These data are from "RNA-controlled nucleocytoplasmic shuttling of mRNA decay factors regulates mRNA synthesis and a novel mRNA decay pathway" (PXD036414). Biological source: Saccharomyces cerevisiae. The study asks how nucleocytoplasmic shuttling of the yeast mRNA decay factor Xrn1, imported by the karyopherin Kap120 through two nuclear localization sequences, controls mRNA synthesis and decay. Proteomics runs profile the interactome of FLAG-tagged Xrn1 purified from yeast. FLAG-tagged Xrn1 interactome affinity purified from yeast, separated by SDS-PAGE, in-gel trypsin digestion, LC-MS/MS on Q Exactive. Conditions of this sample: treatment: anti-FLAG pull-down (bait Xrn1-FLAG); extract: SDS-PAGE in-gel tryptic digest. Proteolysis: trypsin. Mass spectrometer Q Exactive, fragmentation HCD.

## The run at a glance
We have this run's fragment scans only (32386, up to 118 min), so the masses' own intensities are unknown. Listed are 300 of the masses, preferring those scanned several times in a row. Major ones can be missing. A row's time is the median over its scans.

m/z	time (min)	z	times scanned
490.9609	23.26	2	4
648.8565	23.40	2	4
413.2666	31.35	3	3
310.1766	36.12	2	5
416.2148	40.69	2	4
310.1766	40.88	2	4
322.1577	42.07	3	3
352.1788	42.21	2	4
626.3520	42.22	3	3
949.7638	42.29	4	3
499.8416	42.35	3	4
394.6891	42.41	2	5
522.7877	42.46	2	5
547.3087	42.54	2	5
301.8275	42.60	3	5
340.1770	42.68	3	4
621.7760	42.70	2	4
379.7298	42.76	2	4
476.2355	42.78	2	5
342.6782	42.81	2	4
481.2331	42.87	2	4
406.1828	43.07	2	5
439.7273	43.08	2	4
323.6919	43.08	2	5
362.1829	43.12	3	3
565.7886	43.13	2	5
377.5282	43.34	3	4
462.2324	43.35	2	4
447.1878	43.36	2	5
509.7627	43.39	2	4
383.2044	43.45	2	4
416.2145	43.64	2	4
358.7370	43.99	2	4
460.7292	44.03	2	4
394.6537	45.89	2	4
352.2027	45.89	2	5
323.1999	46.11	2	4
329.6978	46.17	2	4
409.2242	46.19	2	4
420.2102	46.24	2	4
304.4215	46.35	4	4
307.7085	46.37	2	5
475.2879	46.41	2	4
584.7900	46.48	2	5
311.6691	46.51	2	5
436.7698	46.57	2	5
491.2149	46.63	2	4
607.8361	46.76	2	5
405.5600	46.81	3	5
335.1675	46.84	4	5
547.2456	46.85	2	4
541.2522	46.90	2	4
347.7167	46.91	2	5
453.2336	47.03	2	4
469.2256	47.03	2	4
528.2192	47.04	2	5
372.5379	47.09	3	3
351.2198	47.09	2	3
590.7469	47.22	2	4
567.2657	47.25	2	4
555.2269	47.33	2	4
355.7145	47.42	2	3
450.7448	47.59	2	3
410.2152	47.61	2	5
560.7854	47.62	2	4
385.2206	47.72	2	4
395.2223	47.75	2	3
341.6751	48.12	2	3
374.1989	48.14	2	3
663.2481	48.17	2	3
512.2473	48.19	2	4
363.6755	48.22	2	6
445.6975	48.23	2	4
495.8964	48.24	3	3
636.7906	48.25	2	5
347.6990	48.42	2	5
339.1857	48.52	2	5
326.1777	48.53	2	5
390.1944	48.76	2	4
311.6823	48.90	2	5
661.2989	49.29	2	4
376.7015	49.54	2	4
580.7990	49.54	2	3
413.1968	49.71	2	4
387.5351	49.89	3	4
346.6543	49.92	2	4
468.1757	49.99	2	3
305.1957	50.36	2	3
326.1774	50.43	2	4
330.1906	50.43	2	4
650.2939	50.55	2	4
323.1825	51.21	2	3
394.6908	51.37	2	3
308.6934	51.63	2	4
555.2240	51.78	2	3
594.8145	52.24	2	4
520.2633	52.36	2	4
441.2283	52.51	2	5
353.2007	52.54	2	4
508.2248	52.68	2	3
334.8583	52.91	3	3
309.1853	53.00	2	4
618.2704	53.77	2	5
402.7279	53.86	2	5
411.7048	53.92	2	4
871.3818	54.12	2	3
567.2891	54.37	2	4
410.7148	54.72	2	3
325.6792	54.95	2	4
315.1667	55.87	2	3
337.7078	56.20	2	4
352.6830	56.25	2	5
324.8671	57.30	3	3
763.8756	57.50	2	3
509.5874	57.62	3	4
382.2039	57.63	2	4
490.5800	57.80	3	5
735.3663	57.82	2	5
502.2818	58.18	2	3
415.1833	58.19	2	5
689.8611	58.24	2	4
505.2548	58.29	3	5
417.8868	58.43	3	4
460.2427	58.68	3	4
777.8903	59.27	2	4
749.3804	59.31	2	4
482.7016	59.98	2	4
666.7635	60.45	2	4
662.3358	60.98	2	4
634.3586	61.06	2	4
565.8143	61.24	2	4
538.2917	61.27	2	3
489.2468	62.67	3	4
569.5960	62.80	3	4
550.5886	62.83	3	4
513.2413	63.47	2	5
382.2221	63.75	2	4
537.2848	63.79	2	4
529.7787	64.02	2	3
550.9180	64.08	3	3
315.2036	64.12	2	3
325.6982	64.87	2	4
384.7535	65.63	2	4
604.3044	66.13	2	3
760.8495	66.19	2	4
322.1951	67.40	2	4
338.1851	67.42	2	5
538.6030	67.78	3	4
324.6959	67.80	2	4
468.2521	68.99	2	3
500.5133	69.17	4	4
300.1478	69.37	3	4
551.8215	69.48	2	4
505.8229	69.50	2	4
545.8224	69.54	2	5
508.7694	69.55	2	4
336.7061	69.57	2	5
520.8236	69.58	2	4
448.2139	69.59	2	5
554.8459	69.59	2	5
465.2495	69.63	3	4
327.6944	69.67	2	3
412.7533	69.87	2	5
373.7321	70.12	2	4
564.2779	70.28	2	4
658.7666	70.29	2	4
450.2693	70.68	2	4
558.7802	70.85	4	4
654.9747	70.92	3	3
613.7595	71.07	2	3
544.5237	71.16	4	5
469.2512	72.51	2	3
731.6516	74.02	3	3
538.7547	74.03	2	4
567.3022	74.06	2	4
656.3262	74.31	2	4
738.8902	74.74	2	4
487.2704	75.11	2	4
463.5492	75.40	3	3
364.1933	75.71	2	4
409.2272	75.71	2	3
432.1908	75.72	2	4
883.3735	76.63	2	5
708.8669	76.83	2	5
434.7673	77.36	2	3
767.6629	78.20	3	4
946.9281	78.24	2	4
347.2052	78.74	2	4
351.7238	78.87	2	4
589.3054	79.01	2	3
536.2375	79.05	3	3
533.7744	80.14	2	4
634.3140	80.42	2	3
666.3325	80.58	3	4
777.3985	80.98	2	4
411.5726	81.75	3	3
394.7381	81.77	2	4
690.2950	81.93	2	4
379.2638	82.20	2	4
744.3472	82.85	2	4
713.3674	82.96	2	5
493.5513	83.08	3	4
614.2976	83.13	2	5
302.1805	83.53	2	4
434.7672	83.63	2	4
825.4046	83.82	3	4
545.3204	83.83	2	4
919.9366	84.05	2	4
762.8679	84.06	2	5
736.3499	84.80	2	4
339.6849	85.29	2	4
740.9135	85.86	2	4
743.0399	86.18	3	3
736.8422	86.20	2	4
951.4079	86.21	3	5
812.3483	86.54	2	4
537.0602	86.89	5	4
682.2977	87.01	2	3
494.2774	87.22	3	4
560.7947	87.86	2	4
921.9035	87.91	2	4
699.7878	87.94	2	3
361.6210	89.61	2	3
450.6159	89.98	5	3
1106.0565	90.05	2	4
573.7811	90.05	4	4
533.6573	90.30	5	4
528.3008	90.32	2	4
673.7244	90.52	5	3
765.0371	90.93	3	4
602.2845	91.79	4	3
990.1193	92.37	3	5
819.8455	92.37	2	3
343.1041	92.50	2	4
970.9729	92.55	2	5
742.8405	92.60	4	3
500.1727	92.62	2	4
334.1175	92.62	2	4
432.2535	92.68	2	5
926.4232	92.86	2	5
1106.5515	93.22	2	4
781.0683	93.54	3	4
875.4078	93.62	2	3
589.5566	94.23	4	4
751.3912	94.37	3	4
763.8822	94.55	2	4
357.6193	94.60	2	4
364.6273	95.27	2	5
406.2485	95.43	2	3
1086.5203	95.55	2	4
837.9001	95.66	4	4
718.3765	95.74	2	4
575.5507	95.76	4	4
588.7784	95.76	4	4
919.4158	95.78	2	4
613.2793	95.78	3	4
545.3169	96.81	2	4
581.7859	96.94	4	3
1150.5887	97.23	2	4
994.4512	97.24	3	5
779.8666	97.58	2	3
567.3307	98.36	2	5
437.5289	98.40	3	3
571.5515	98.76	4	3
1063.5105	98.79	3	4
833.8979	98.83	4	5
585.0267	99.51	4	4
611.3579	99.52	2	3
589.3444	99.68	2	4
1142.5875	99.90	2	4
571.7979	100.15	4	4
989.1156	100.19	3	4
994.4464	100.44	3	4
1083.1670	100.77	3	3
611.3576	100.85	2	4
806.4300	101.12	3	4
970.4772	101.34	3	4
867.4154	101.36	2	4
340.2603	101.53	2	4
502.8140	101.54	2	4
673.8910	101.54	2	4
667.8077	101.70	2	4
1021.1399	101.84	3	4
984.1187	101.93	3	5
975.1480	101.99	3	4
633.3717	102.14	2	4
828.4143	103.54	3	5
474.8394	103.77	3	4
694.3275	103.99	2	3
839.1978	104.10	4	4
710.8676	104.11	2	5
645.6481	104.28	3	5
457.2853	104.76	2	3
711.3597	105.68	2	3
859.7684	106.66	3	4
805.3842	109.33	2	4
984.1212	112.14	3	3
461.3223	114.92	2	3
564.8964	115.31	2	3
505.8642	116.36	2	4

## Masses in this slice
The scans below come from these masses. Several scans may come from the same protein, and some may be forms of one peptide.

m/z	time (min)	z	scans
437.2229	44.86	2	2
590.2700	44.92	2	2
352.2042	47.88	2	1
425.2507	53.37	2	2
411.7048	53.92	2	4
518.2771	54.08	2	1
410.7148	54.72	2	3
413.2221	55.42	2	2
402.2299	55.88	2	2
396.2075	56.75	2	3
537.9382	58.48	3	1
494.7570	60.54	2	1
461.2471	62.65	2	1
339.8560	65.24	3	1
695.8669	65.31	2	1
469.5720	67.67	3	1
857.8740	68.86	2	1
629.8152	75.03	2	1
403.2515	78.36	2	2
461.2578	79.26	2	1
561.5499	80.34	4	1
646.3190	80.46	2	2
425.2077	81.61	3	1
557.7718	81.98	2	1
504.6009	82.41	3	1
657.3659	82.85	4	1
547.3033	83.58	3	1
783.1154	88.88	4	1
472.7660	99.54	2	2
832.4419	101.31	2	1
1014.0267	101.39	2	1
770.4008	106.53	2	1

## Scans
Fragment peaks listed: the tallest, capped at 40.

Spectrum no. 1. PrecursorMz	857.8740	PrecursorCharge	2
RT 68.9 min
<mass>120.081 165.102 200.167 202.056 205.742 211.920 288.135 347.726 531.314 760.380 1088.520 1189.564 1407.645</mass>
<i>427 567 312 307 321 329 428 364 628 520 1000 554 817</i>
Labelled peaks:
531.314 y_5
760.380 y_7 +ND
1088.520 y_11
1189.564 y_12 +T
1407.645 y_14 +AM[Oxidation]
120.081 immonium F
Shortlist:
1. FC[Carbamidomethyl]AM[Oxidation]TGDGVNDSPSLK, 90%

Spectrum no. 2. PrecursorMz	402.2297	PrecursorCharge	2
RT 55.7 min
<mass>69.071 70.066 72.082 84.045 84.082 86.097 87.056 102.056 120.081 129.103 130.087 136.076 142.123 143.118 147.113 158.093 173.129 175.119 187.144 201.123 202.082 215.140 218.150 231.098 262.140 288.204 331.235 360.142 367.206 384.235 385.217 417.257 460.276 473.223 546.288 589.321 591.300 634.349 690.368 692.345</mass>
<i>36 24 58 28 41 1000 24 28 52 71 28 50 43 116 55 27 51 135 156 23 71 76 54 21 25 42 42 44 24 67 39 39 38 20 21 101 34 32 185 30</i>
Labelled peaks:
147.113 y_1 +K
218.150 y_2 +A
331.235 y_3 +L
460.276 y_4 +E
589.321 y_5 +E
690.368 y_6 +T
215.140 b_2 +IT
473.223 b_4 +EE
129.103 y_1-H2O
130.087 y_1-NH3
201.123 y_2-NH3
187.144 a_2
231.098 int(TE)
360.142 int(TEE)
84.045 immonium E-H2O
84.082 immonium K-NH3
86.097 immonium L/I
102.056 immonium E
Shortlist:
1. ITEELAK, 98%

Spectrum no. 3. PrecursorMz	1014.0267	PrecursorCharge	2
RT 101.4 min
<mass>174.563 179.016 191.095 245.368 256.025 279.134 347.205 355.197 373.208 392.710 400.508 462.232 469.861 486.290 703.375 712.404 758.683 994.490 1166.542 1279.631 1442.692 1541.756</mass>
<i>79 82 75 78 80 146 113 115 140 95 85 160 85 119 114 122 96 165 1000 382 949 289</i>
Labelled peaks:
347.205 y_3 +TAR
462.232 y_4 +D
703.375 y_7 +AAV
994.490 y_9 +YQ
1166.542 y_11 +GD
1279.631 y_12 +L
1442.692 y_13 +Y
1541.756 y_14 +V
373.208 b_4
486.290 b_5 +L
355.197 b_4-H2O
Shortlist:
1. LASTLVYLGDYQAAVDTAR, 99%

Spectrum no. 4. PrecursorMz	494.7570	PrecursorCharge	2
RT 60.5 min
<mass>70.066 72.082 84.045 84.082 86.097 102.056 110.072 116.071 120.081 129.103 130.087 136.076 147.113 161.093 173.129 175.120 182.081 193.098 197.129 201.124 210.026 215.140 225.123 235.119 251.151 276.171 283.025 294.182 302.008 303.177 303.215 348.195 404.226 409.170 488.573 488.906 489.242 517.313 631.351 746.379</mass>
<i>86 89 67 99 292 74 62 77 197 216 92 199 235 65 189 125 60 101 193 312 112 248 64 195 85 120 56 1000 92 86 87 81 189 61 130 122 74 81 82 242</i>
Labelled peaks:
175.120 y_1 +R
303.177 y_2 +Q
404.226 y_3 +T
517.313 y_4 +L
631.351 y_5 +N
746.379 y_6 +D
225.123 b_2-H2O
102.056 a_1
215.140 a_2
84.045 immonium E-H2O
86.097 immonium L/I
Shortlist:
1. EIDNLTQR, 99%

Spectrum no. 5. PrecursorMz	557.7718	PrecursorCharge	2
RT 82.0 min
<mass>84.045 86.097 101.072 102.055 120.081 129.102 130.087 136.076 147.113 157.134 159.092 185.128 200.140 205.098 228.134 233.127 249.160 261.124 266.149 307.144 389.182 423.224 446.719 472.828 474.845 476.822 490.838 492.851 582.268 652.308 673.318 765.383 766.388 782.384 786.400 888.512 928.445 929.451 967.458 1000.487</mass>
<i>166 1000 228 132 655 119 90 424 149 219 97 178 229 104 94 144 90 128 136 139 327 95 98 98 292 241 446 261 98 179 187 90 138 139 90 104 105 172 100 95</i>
Labelled peaks:
147.113 y_1 +K
307.144 y_2 +C[Carbamidomethyl]
582.268 y_4 +FQ
782.384 y_6 +SL
967.458 y_8 +GQ
205.098 b_2 +FG
129.102 y_1-H2O
130.087 y_1-NH3
446.719 y_7-H2O^2+
84.045 immonium Q-NH3
86.097 immonium L/I
101.072 immonium Q
120.081 immonium F
Shortlist:
1. FGQSLFQC[Carbamidomethyl]K, 99%

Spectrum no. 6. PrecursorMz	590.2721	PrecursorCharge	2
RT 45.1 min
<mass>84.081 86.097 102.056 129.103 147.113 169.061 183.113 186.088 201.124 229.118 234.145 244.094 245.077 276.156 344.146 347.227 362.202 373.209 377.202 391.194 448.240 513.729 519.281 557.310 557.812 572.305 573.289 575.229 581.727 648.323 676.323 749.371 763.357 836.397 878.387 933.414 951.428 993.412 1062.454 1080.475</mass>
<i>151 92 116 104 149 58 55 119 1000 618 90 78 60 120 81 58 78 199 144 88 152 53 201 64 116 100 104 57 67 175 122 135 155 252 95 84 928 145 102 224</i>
Labelled peaks:
147.113 y_1 +K
276.156 y_2 +E
377.202 y_3 +T
448.240 y_4 +A
519.281 y_5 +A
648.323 y_6 +E
749.371 y_7 +T
836.397 y_8 +S
951.428 y_9 +D
1080.475 y_10 +E
229.118 b_2 +VE
344.146 b_3 +D
129.103 y_1-H2O
933.414 y_9-H2O
1062.454 y_10-H2O
201.124 a_2
245.077 int(ED)
84.081 immonium K-NH3
102.056 immonium E
Shortlist:
1. VEDSTEAATEK, 99%

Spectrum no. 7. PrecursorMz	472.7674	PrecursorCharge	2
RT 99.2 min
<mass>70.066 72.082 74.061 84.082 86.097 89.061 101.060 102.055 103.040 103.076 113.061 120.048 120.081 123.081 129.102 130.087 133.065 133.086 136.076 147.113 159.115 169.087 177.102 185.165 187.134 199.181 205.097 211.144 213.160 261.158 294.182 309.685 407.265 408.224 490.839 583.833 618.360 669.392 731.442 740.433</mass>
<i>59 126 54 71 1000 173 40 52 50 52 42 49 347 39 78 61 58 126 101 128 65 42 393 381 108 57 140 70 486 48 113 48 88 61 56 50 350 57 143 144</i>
Labelled peaks:
147.113 y_1 +K
294.182 y_2 +F
407.265 y_3 +L
669.392 y_5 +YV
740.433 y_6 +A
205.097 b_2 +GF
129.102 y_1-H2O
130.087 y_1-NH3
177.102 a_2
185.165 int(VL-CO)
213.160 int(VL)
261.158 int(LF)
72.082 immonium V
84.082 immonium K-NH3
86.097 immonium L/I
120.081 immonium F
136.076 immonium Y
Shortlist:
1. GFAYVLFK, 99%

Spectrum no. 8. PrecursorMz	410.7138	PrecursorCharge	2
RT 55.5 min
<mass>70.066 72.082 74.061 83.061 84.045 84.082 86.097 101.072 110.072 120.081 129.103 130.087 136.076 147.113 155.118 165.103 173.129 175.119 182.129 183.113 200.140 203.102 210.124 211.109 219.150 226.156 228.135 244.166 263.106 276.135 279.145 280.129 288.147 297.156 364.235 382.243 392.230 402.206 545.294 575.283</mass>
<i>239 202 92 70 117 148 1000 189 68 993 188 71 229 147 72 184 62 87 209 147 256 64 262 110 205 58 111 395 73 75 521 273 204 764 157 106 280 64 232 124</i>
Labelled peaks:
147.113 y_1 +K
244.166 y_2 +P
545.294 y_5 +SDV
276.135 b_2 +FQ
129.103 y_1-H2O
130.087 y_1-NH3
226.156 y_2-H2O
402.206 precursor-NH3^2+
70.066 immonium P
72.082 immonium V
84.045 immonium Q-NH3
84.082 immonium K-NH3
101.072 immonium Q
120.081 immonium F
Shortlist:
1. FQSDVPK, 95%

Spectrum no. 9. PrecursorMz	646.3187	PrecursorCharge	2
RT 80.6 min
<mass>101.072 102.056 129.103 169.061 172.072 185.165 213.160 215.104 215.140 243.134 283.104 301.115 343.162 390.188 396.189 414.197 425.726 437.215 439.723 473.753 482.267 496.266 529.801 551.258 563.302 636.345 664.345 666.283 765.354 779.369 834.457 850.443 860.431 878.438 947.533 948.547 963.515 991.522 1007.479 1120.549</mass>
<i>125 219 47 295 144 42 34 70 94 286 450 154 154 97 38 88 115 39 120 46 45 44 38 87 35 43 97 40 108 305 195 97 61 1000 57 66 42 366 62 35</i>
Labelled peaks:
878.438 y_7
439.723 y_7^2+
343.162 b_3 +EVN
414.197 b_4 +A
129.103 y_1-H2O
860.431 y_7-H2O
396.189 b_4-H2O
102.056 a_1
Shortlist:
1. EVNAPEYENVK, 60%

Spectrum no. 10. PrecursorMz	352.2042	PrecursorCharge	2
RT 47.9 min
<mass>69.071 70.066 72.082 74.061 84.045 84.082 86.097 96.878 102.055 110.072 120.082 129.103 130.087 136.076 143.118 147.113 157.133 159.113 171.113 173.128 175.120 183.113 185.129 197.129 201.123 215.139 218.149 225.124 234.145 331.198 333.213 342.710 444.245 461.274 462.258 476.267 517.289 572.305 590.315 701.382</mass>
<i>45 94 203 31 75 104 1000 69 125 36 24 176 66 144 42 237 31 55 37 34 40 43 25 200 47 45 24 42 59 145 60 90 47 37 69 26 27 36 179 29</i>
Labelled peaks:
147.113 y_1 +K
218.149 y_2 +A
590.315 y_6
171.113 b_2 +IG
129.103 y_1-H2O
130.087 y_1-NH3
201.123 y_2-NH3
572.305 y_6-H2O
143.118 a_2
72.082 immonium V
74.061 immonium T
84.082 immonium K-NH3
86.097 immonium L/I
Shortlist:
1. IGTDVAK, 95%

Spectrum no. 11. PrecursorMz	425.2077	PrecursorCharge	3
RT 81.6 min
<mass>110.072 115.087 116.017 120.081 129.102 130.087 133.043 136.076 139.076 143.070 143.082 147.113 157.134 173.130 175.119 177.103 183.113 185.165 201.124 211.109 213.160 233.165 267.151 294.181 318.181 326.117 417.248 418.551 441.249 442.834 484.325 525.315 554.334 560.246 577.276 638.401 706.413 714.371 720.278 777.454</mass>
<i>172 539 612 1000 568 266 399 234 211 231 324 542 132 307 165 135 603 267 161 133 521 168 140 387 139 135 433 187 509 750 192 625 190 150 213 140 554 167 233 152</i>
Labelled peaks:
147.113 y_1 +K
294.181 y_2 +F
441.249 y_3 +F
554.334 y_4 +I
560.246 b_5
720.278 b_6 +C[Carbamidomethyl]
129.102 y_1-H2O
130.087 y_1-NH3
120.081 immonium F
133.043 immonium C(cam)
Shortlist:
1. KVDGC[Carbamidomethyl]C[Carbamidomethyl]IFFK, 99%

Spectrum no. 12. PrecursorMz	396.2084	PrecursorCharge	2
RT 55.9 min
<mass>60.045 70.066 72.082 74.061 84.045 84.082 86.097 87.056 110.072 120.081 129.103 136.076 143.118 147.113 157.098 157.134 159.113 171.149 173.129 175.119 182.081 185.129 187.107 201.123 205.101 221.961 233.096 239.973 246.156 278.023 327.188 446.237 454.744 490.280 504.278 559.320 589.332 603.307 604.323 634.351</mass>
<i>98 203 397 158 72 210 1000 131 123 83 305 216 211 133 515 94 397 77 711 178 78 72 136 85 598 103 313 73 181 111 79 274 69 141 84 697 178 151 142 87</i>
Labelled peaks:
175.119 y_1 +R
246.156 y_2 +A
446.237 y_4 +AE
559.320 y_5 +I
233.096 b_2 +TM
74.061 a_1
205.101 a_2
84.045 immonium E-H2O
86.097 immonium L/I
Shortlist:
1. TMIAEAR, 95%

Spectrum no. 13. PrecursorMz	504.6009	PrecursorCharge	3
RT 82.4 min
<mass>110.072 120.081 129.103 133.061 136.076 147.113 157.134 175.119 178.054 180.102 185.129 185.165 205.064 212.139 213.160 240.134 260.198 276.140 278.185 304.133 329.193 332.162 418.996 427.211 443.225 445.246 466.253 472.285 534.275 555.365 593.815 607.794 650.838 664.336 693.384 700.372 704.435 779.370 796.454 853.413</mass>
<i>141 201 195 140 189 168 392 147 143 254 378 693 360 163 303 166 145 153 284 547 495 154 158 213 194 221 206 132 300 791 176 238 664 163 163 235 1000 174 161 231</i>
Labelled peaks:
175.119 y_1 +R
329.193 y_3 +PG
466.253 y_4 +H
693.384 y_7 +GGI
853.413 y_8 +C[Carbamidomethyl]
427.211 y_8^2+
534.275 y_10^2+ +TL
607.794 y_11^2+ +M[Oxidation]
664.336 y_12^2+ +L
443.225 y_12^3+
185.129 b_2 +LA
445.246 b_4 +LM[Oxidation]
157.134 a_2
332.162 int(ALM[Oxidation])
110.072 immonium H
Shortlist:
1. LALM[Oxidation]TLC[Carbamidomethyl]GGIHPGR, 99%

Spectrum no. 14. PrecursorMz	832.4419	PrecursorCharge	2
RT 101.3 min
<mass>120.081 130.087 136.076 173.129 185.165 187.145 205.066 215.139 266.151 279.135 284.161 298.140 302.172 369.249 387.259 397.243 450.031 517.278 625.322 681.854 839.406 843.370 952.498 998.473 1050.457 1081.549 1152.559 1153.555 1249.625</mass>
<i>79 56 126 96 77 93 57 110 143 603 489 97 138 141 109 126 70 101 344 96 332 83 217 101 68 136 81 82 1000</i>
Labelled peaks:
839.406 y_7
952.498 y_8 +L
1081.549 y_9 +E
1152.559 y_10 +A
1249.625 y_11 +P
625.322 y_11^2+
681.854 y_12^2+ +L
215.139 b_2 +LT
302.172 b_3 +S
130.087 y_1-NH3
284.161 b_3-H2O
397.243 b_4-H2O
187.145 a_2
298.140 int(PAE)
120.081 immonium F
1153.555 y_10 iso1
Shortlist:
1. LTSLPAELGSC[Carbamidomethyl]FQLK, 99%

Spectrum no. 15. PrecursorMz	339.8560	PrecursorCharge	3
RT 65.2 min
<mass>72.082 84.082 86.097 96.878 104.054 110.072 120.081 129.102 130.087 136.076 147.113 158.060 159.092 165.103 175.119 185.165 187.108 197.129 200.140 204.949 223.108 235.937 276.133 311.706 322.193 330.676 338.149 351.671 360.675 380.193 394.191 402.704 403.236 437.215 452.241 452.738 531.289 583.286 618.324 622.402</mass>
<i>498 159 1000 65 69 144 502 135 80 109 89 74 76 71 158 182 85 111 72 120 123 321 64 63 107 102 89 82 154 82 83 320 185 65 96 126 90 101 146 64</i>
Labelled peaks:
175.119 y_1 +R
583.286 y_5
360.675 y_6^2+ +H
452.738 y_8^2+ +AL
351.671 y_6-H2O^2+
86.097 immonium L/I
110.072 immonium H
120.081 immonium F
Shortlist:
1. IALHSSFSR, 65%

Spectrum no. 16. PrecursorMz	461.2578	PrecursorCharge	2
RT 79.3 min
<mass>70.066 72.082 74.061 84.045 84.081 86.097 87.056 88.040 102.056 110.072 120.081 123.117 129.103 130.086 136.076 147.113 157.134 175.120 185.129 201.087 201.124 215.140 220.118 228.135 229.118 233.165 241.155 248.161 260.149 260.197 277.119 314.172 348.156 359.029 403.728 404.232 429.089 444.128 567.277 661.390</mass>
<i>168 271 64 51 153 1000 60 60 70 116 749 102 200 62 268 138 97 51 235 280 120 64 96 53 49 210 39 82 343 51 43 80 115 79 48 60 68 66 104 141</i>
Labelled peaks:
147.113 y_1 +K
260.197 y_2 +L
661.390 y_6
348.156 b_3 +M[Oxidation]IS
129.103 y_1-H2O
130.086 y_1-NH3
84.081 immonium K-NH3
86.097 immonium L/I
87.056 immonium N
Shortlist:
1. M[Oxidation]ISISNLK, 70%

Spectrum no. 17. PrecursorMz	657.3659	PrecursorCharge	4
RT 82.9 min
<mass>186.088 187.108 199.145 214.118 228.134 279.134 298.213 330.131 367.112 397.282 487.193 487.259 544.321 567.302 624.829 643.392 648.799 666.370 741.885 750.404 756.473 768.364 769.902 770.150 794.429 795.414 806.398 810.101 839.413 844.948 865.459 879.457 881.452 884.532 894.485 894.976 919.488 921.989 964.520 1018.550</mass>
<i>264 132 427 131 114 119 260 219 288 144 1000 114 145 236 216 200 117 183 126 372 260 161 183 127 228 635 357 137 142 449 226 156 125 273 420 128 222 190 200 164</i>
Labelled peaks:
567.302 y_5
666.370 y_6 +V
794.429 y_7 +Q
865.459 y_8 +A
964.520 y_9 +V
921.989 y_17^2+
810.101 y_23^3+
199.145 b_2 +VV
298.213 b_3 +V
1018.550 y_10-NH3
Shortlist:
1. VVVATSLNPPKENELAVAQVTGHPR, 90%

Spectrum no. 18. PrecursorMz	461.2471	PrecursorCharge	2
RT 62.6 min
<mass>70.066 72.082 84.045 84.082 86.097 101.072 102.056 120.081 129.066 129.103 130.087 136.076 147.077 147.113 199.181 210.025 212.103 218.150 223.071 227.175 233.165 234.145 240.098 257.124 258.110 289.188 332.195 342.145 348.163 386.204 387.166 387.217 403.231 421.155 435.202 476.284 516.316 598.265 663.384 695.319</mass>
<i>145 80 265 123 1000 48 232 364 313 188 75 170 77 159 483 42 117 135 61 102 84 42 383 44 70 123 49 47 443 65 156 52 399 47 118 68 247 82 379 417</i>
Labelled peaks:
147.113 y_1 +K
435.202 y_3 +C[Carbamidomethyl]Q
598.265 y_4 +Y
695.319 y_5 +P
348.163 y_5^2+
227.175 b_2 +II
129.103 y_1-H2O
130.087 y_1-NH3
199.181 a_2
421.155 int(PYC[Carbamidomethyl])
70.066 immonium P
84.045 immonium Q-NH3
84.082 immonium K-NH3
86.097 immonium L/I
101.072 immonium Q
136.076 immonium Y
Shortlist:
1. IIPYC[Carbamidomethyl]QK, 95%

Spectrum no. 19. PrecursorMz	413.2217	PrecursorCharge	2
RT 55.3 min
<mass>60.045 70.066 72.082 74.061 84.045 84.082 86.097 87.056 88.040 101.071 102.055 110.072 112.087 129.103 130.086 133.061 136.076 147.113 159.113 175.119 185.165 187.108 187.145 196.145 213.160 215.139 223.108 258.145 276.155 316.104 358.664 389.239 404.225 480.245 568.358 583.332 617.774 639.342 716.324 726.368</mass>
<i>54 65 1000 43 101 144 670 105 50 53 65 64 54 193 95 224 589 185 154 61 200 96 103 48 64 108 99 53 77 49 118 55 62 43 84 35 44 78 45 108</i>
Labelled peaks:
147.113 y_1 +K
276.155 y_2 +E
389.239 y_3 +I
639.342 y_5 +SY
726.368 y_6 +S
187.108 b_2 +VS
129.103 y_1-H2O
130.086 y_1-NH3
258.145 y_2-H2O
159.113 a_2
60.045 immonium S
72.082 immonium V
84.045 immonium E-H2O
84.082 immonium K-NH3
86.097 immonium L/I
102.055 immonium E
136.076 immonium Y
Shortlist:
1. VSSYIEK, 99%

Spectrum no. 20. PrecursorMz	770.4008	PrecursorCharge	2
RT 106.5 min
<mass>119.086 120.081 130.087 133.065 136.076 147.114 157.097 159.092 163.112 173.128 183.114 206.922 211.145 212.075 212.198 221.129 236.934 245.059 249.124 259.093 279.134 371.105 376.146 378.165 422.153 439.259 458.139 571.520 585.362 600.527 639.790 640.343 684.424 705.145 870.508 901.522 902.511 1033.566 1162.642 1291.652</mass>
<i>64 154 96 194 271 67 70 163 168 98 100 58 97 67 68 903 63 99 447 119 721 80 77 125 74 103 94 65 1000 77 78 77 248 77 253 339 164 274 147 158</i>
Labelled peaks:
147.114 y_1 +K
585.362 y_5
684.424 y_6 +V
870.508 y_7 +W
1033.566 y_8 +Y
1291.652 y_10 +EE
249.124 b_2 +TF
378.165 b_3 +E
130.087 y_1-NH3
221.129 a_2
211.145 int(PL)
259.093 int(EE)
422.153 int(EEY)
120.081 immonium F
136.076 immonium Y
159.092 immonium W
Shortlist:
1. TFEEYWVPLLDK, 90%

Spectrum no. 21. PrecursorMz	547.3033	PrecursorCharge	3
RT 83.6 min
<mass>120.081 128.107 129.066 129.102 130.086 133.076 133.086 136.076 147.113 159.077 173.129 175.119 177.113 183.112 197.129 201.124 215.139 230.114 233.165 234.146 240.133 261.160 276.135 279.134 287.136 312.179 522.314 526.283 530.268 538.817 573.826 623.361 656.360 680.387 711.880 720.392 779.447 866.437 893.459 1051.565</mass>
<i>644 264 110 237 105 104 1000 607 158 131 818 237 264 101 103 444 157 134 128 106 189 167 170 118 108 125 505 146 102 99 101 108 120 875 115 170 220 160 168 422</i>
Labelled peaks:
175.119 y_1 +R
312.179 y_2 +H
522.314 y_4 +PL
623.361 y_5 +T
680.387 y_6 +G
779.447 y_7 +V
1051.565 y_10 +GTN
526.283 y_10^2+
656.360 y_12^2+ +FL
720.392 y_14^2+ +GA
201.124 b_2 +VT
573.826 y_11-H2O^2+
711.880 y_14-NH3^2+
183.112 b_2-H2O
240.133 b_3-H2O
173.129 a_2
129.066 int(GA)
159.077 int(TG)
230.114 int(TGA)
233.165 int(FL-CO)
261.160 int(FL)
276.135 int(GAF)
120.081 immonium F
Shortlist:
1. VTGAFLGTNVGTPLHR, 99%

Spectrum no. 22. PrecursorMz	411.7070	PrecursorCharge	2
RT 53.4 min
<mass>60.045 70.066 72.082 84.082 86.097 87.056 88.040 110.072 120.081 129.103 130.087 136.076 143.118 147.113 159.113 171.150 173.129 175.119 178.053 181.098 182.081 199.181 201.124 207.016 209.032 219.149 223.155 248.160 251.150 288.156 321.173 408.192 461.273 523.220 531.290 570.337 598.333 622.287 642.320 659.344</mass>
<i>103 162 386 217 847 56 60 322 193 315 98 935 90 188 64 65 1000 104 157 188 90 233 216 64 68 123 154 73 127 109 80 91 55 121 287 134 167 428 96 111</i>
Labelled peaks:
147.113 y_1 +K
248.160 y_2 +T
408.192 y_3 +C[Carbamidomethyl]
523.220 y_4 +D
622.287 y_5 +V
201.124 b_2 +SL
129.103 y_1-H2O
130.087 y_1-NH3
60.045 a_1
173.129 a_2
72.082 immonium V
84.082 immonium K-NH3
86.097 immonium L/I
88.040 immonium D
Shortlist:
1. SLVDC[Carbamidomethyl]TK, 99%

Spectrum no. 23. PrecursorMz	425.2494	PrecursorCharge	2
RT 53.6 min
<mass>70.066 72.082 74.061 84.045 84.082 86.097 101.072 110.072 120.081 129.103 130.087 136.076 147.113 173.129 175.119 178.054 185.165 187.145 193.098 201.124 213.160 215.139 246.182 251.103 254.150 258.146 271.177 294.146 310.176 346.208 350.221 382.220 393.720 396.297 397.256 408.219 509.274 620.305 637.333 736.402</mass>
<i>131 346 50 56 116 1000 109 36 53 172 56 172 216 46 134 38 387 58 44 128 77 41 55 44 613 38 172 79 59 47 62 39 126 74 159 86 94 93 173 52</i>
Labelled peaks:
147.113 y_1 +K
346.208 y_3 +AQ
509.274 y_4 +Y
637.333 y_5 +Q
736.402 y_6 +V
213.160 b_2 +LV
129.103 y_1-H2O
130.087 y_1-NH3
258.146 y_2-NH3
620.305 y_5-NH3
185.165 a_2
72.082 immonium V
84.045 immonium Q-NH3
84.082 immonium K-NH3
86.097 immonium L/I
101.072 immonium Q
136.076 immonium Y
Shortlist:
1. LVQYAQK, 90%

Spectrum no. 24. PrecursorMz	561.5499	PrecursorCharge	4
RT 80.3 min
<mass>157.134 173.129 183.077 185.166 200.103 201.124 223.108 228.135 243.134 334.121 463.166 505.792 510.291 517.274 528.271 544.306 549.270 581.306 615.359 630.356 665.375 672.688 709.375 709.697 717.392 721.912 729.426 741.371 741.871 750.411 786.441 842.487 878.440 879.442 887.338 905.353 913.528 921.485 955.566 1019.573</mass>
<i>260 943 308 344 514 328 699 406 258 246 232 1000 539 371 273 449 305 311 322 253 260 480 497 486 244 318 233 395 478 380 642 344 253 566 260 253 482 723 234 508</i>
Labelled peaks:
665.375 y_12^2+
721.912 y_13^2+ +I
786.441 y_14^2+ +E
672.688 y_18^3+
228.135 b_2 +VQ
201.124 y_2-NH3
Shortlist:
1. VQGNC[Carbamidomethyl]IEILKDEKNEVVGAK, 60%

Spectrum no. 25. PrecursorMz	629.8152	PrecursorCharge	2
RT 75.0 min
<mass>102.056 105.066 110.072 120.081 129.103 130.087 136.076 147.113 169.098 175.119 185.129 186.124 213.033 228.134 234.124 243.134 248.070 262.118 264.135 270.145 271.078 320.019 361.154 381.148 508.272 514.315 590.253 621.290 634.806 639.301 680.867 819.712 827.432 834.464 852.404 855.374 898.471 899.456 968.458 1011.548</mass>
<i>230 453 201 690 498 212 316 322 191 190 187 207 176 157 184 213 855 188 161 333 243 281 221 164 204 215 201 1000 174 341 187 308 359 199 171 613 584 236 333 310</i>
Labelled peaks:
147.113 y_1 +K
827.432 y_7
898.471 y_8 +A
1011.548 y_9 +I
248.070 b_2 +SC[Carbamidomethyl]
361.154 b_3 +I
129.103 y_1-H2O
130.087 y_1-NH3
136.076 immonium Y
Shortlist:
1. SC[Carbamidomethyl]IAYM[Oxidation]GTLVK, 90%

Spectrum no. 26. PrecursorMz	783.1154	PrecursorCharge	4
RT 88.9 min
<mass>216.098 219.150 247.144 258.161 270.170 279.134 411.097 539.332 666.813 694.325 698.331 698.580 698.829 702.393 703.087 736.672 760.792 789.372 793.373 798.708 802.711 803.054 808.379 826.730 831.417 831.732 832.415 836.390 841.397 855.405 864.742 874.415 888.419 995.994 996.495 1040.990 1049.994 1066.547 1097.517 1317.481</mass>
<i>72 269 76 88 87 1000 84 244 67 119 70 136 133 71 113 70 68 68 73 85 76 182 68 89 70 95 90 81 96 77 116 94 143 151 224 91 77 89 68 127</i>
Labelled peaks: none made
Shortlist: unidentified

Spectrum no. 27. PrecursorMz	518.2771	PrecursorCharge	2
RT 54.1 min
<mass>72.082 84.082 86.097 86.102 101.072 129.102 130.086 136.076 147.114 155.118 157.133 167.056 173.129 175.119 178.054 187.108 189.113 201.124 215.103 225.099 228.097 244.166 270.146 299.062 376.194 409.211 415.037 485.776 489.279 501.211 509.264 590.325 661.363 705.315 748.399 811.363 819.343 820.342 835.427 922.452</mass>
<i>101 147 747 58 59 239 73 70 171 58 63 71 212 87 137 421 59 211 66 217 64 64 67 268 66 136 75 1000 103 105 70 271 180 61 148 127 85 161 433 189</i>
Labelled peaks:
175.119 y_1 +R
376.194 y_3 +NS
835.427 y_7
922.452 y_8 +S
201.124 b_2 +IS
409.211 y_7-H2O^2+
173.129 a_2
84.082 immonium K-NH3
86.097 immonium L/I
Shortlist:
1. ISKTTENSR, 90%

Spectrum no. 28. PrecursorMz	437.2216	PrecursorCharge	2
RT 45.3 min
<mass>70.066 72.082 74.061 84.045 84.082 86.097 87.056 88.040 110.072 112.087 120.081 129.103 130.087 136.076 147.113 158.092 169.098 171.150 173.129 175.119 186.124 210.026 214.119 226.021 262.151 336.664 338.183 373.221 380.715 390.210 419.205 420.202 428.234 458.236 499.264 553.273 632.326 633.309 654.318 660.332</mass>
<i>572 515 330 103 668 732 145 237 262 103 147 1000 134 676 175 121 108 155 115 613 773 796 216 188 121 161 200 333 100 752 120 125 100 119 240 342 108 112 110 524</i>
Labelled peaks: none made
Shortlist: none found

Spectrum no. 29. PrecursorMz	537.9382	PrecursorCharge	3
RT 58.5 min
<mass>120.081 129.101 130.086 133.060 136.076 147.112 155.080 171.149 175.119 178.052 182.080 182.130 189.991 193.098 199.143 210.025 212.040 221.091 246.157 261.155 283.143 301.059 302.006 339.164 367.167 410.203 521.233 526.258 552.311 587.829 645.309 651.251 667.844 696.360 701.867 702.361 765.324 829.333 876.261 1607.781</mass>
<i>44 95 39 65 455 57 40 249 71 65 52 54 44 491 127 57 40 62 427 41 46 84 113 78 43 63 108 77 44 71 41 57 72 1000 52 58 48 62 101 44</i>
Labelled peaks: none made
Shortlist: none found

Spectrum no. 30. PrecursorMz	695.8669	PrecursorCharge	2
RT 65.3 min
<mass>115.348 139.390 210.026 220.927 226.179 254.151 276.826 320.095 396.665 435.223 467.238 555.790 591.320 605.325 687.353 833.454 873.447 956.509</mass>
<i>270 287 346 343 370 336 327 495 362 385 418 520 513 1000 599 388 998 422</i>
Labelled peaks:
605.325 y_5
687.353 b_6
873.447 b_8 +VS
Shortlist:
1. TTLHYAVSELEK, 90%

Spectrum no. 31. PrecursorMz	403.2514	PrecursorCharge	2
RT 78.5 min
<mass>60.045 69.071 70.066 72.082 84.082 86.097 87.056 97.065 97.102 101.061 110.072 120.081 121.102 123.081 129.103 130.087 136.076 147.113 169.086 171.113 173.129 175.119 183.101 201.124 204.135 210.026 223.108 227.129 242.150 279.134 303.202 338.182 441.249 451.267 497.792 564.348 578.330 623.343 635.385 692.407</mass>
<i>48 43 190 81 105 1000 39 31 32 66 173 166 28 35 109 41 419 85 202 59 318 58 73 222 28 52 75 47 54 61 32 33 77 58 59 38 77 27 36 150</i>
Labelled peaks:
175.119 y_1 +R
338.182 y_2 +Y
451.267 y_3 +L
564.348 y_4 +L
635.385 y_5 +A
692.407 y_6 +G
171.113 b_2 +IG
242.150 b_3 +A
86.097 immonium L/I
136.076 immonium Y
Shortlist:
1. IGALLYR, 99%

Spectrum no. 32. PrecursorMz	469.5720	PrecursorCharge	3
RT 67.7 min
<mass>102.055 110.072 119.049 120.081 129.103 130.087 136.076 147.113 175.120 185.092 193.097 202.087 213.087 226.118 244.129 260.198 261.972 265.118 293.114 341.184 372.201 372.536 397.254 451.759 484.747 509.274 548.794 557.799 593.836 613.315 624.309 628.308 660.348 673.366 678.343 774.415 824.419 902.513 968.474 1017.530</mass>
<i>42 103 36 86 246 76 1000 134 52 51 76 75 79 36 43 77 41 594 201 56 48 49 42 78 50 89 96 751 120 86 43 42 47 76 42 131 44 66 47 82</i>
Labelled peaks:
147.113 y_1 +K
260.198 y_2 +L
397.254 y_3 +H
673.366 y_5 +FE
774.415 y_6 +T
902.513 y_7 +K
451.759 y_7^2+
1017.530 y_8 +D
509.274 y_8^2+
557.799 y_9^2+ +P
372.201 y_9^3+
293.114 b_2 +YE
129.103 y_1-H2O
130.087 y_1-NH3
548.794 y_9-H2O^2+
613.315 y_10-H2O^2+
265.118 a_2
185.092 int(PD-CO)
213.087 int(PD)
244.129 int(DK)
341.184 int(PDK)
102.055 immonium E
110.072 immonium H
120.081 immonium F
136.076 immonium Y
372.536 y_9^3+ iso1
Shortlist:
1. YEPDKTFEHLK, 99%

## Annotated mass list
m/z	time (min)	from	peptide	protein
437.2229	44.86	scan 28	no label	-
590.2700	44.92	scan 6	VEDSTEAATEK	NCL1
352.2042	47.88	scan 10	IGTDVAK	PMR1
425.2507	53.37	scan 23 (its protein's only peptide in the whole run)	LVQYAQK	MAS1 (rests on one peptide)
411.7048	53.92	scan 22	SLVDC[Carbamidomethyl]TK	CCR4
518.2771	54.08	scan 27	ISKTTENSR	NAB6
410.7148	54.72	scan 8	FQSDVPK	LYS2
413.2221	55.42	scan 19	VSSYIEK	CHC1
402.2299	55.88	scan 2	ITEELAK	CHC1 (or a close relative)
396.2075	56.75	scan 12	TMIAEAR	NOG1
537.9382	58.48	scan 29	no label	-
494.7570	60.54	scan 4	EIDNLTQR	COY1
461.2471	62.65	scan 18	IIPYC[Carbamidomethyl]QK	CHC1
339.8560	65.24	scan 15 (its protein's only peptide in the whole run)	IALHSSFSR (uncertain)	TAH18, if the peptide is right (rests on one peptide)
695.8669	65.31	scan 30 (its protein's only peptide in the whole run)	TTLHYAVSELEK	XPT1 (rests on one peptide)
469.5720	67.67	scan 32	YEPDKTFEHLK	CHC1
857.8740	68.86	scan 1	FC[Carbamidomethyl]AM[Oxidation]TGDGVNDSPSLK	ENA2 (or a close relative)
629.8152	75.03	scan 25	SC[Carbamidomethyl]IAYM[Oxidation]GTLVK	PMR1
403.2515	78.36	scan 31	IGALLYR	CHC1
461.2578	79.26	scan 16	M[Oxidation]ISISNLK (uncertain)	MRD1, if the peptide is right
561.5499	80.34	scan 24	VQGNC[Carbamidomethyl]IEILKDEKNEVVGAK (uncertain)	ERG1, if the peptide is right
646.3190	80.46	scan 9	EVNAPEYENVK (uncertain)	a variant or close relative of NOP8, if the peptide is right
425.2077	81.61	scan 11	KVDGC[Carbamidomethyl]C[Carbamidomethyl]IFFK	CCR4
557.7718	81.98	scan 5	FGQSLFQC[Carbamidomethyl]K	NOG1
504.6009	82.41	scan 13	LALM[Oxidation]TLC[Carbamidomethyl]GGIHPGR	MAE1
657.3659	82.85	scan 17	VVVATSLNPPKENELAVAQVTGHPR	LYS2
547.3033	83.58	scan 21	VTGAFLGTNVGTPLHR	ENA2 (or a close relative)
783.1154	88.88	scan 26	no label	-
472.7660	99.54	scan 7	GFAYVLFK	MRD1
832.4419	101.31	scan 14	LTSLPAELGSC[Carbamidomethyl]FQLK	CCR4
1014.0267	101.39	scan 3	LASTLVYLGDYQAAVDTAR	CHC1
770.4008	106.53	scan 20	TFEEYWVPLLDK	CCR4

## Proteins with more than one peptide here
- Scans 1 and 21: 2 peptides of Sodium/potassium exporting P-type ATPase 2 (ENA2, Q01896). These scans cover residues 266-281 and 751-766 of its 1091 residues. Each could also come from a close relative.
- Scans 2, 3, 18, 19, 31 and 32: 6 peptides of Clathrin heavy chain (CHC1, P22137). These scans cover residues 505-511, 1046-1052, 1233-1251, 1333-1343, 1516-1522 and 1619-1625 of its 1653 residues. 1 of the peptides could also come from a close relative.
- Scans 5 and 12: 2 peptides of Nucleolar GTP-binding protein 1 (NOG1, Q02892). These scans cover residues 118-126 and 502-508 of its 647 residues.
- Scans 8 and 17: 2 peptides of L-2-aminoadipate reductase (LYS2, P07702). These scans cover residues 758-764 and 1225-1249 of its 1392 residues.
- Scans 10 and 25: 2 peptides of Calcium-transporting ATPase 1 (PMR1, P13586). These scans cover residues 235-245 and 700-706 of its 950 residues.
- Scans 11, 14, 20 and 22: 4 peptides of CCR4-Not complex 3'-5'-exoribonuclease subunit Ccr4 (CCR4, P31384). These scans cover residues 238-244, 392-406, 561-572 and 595-604 of its 837 residues.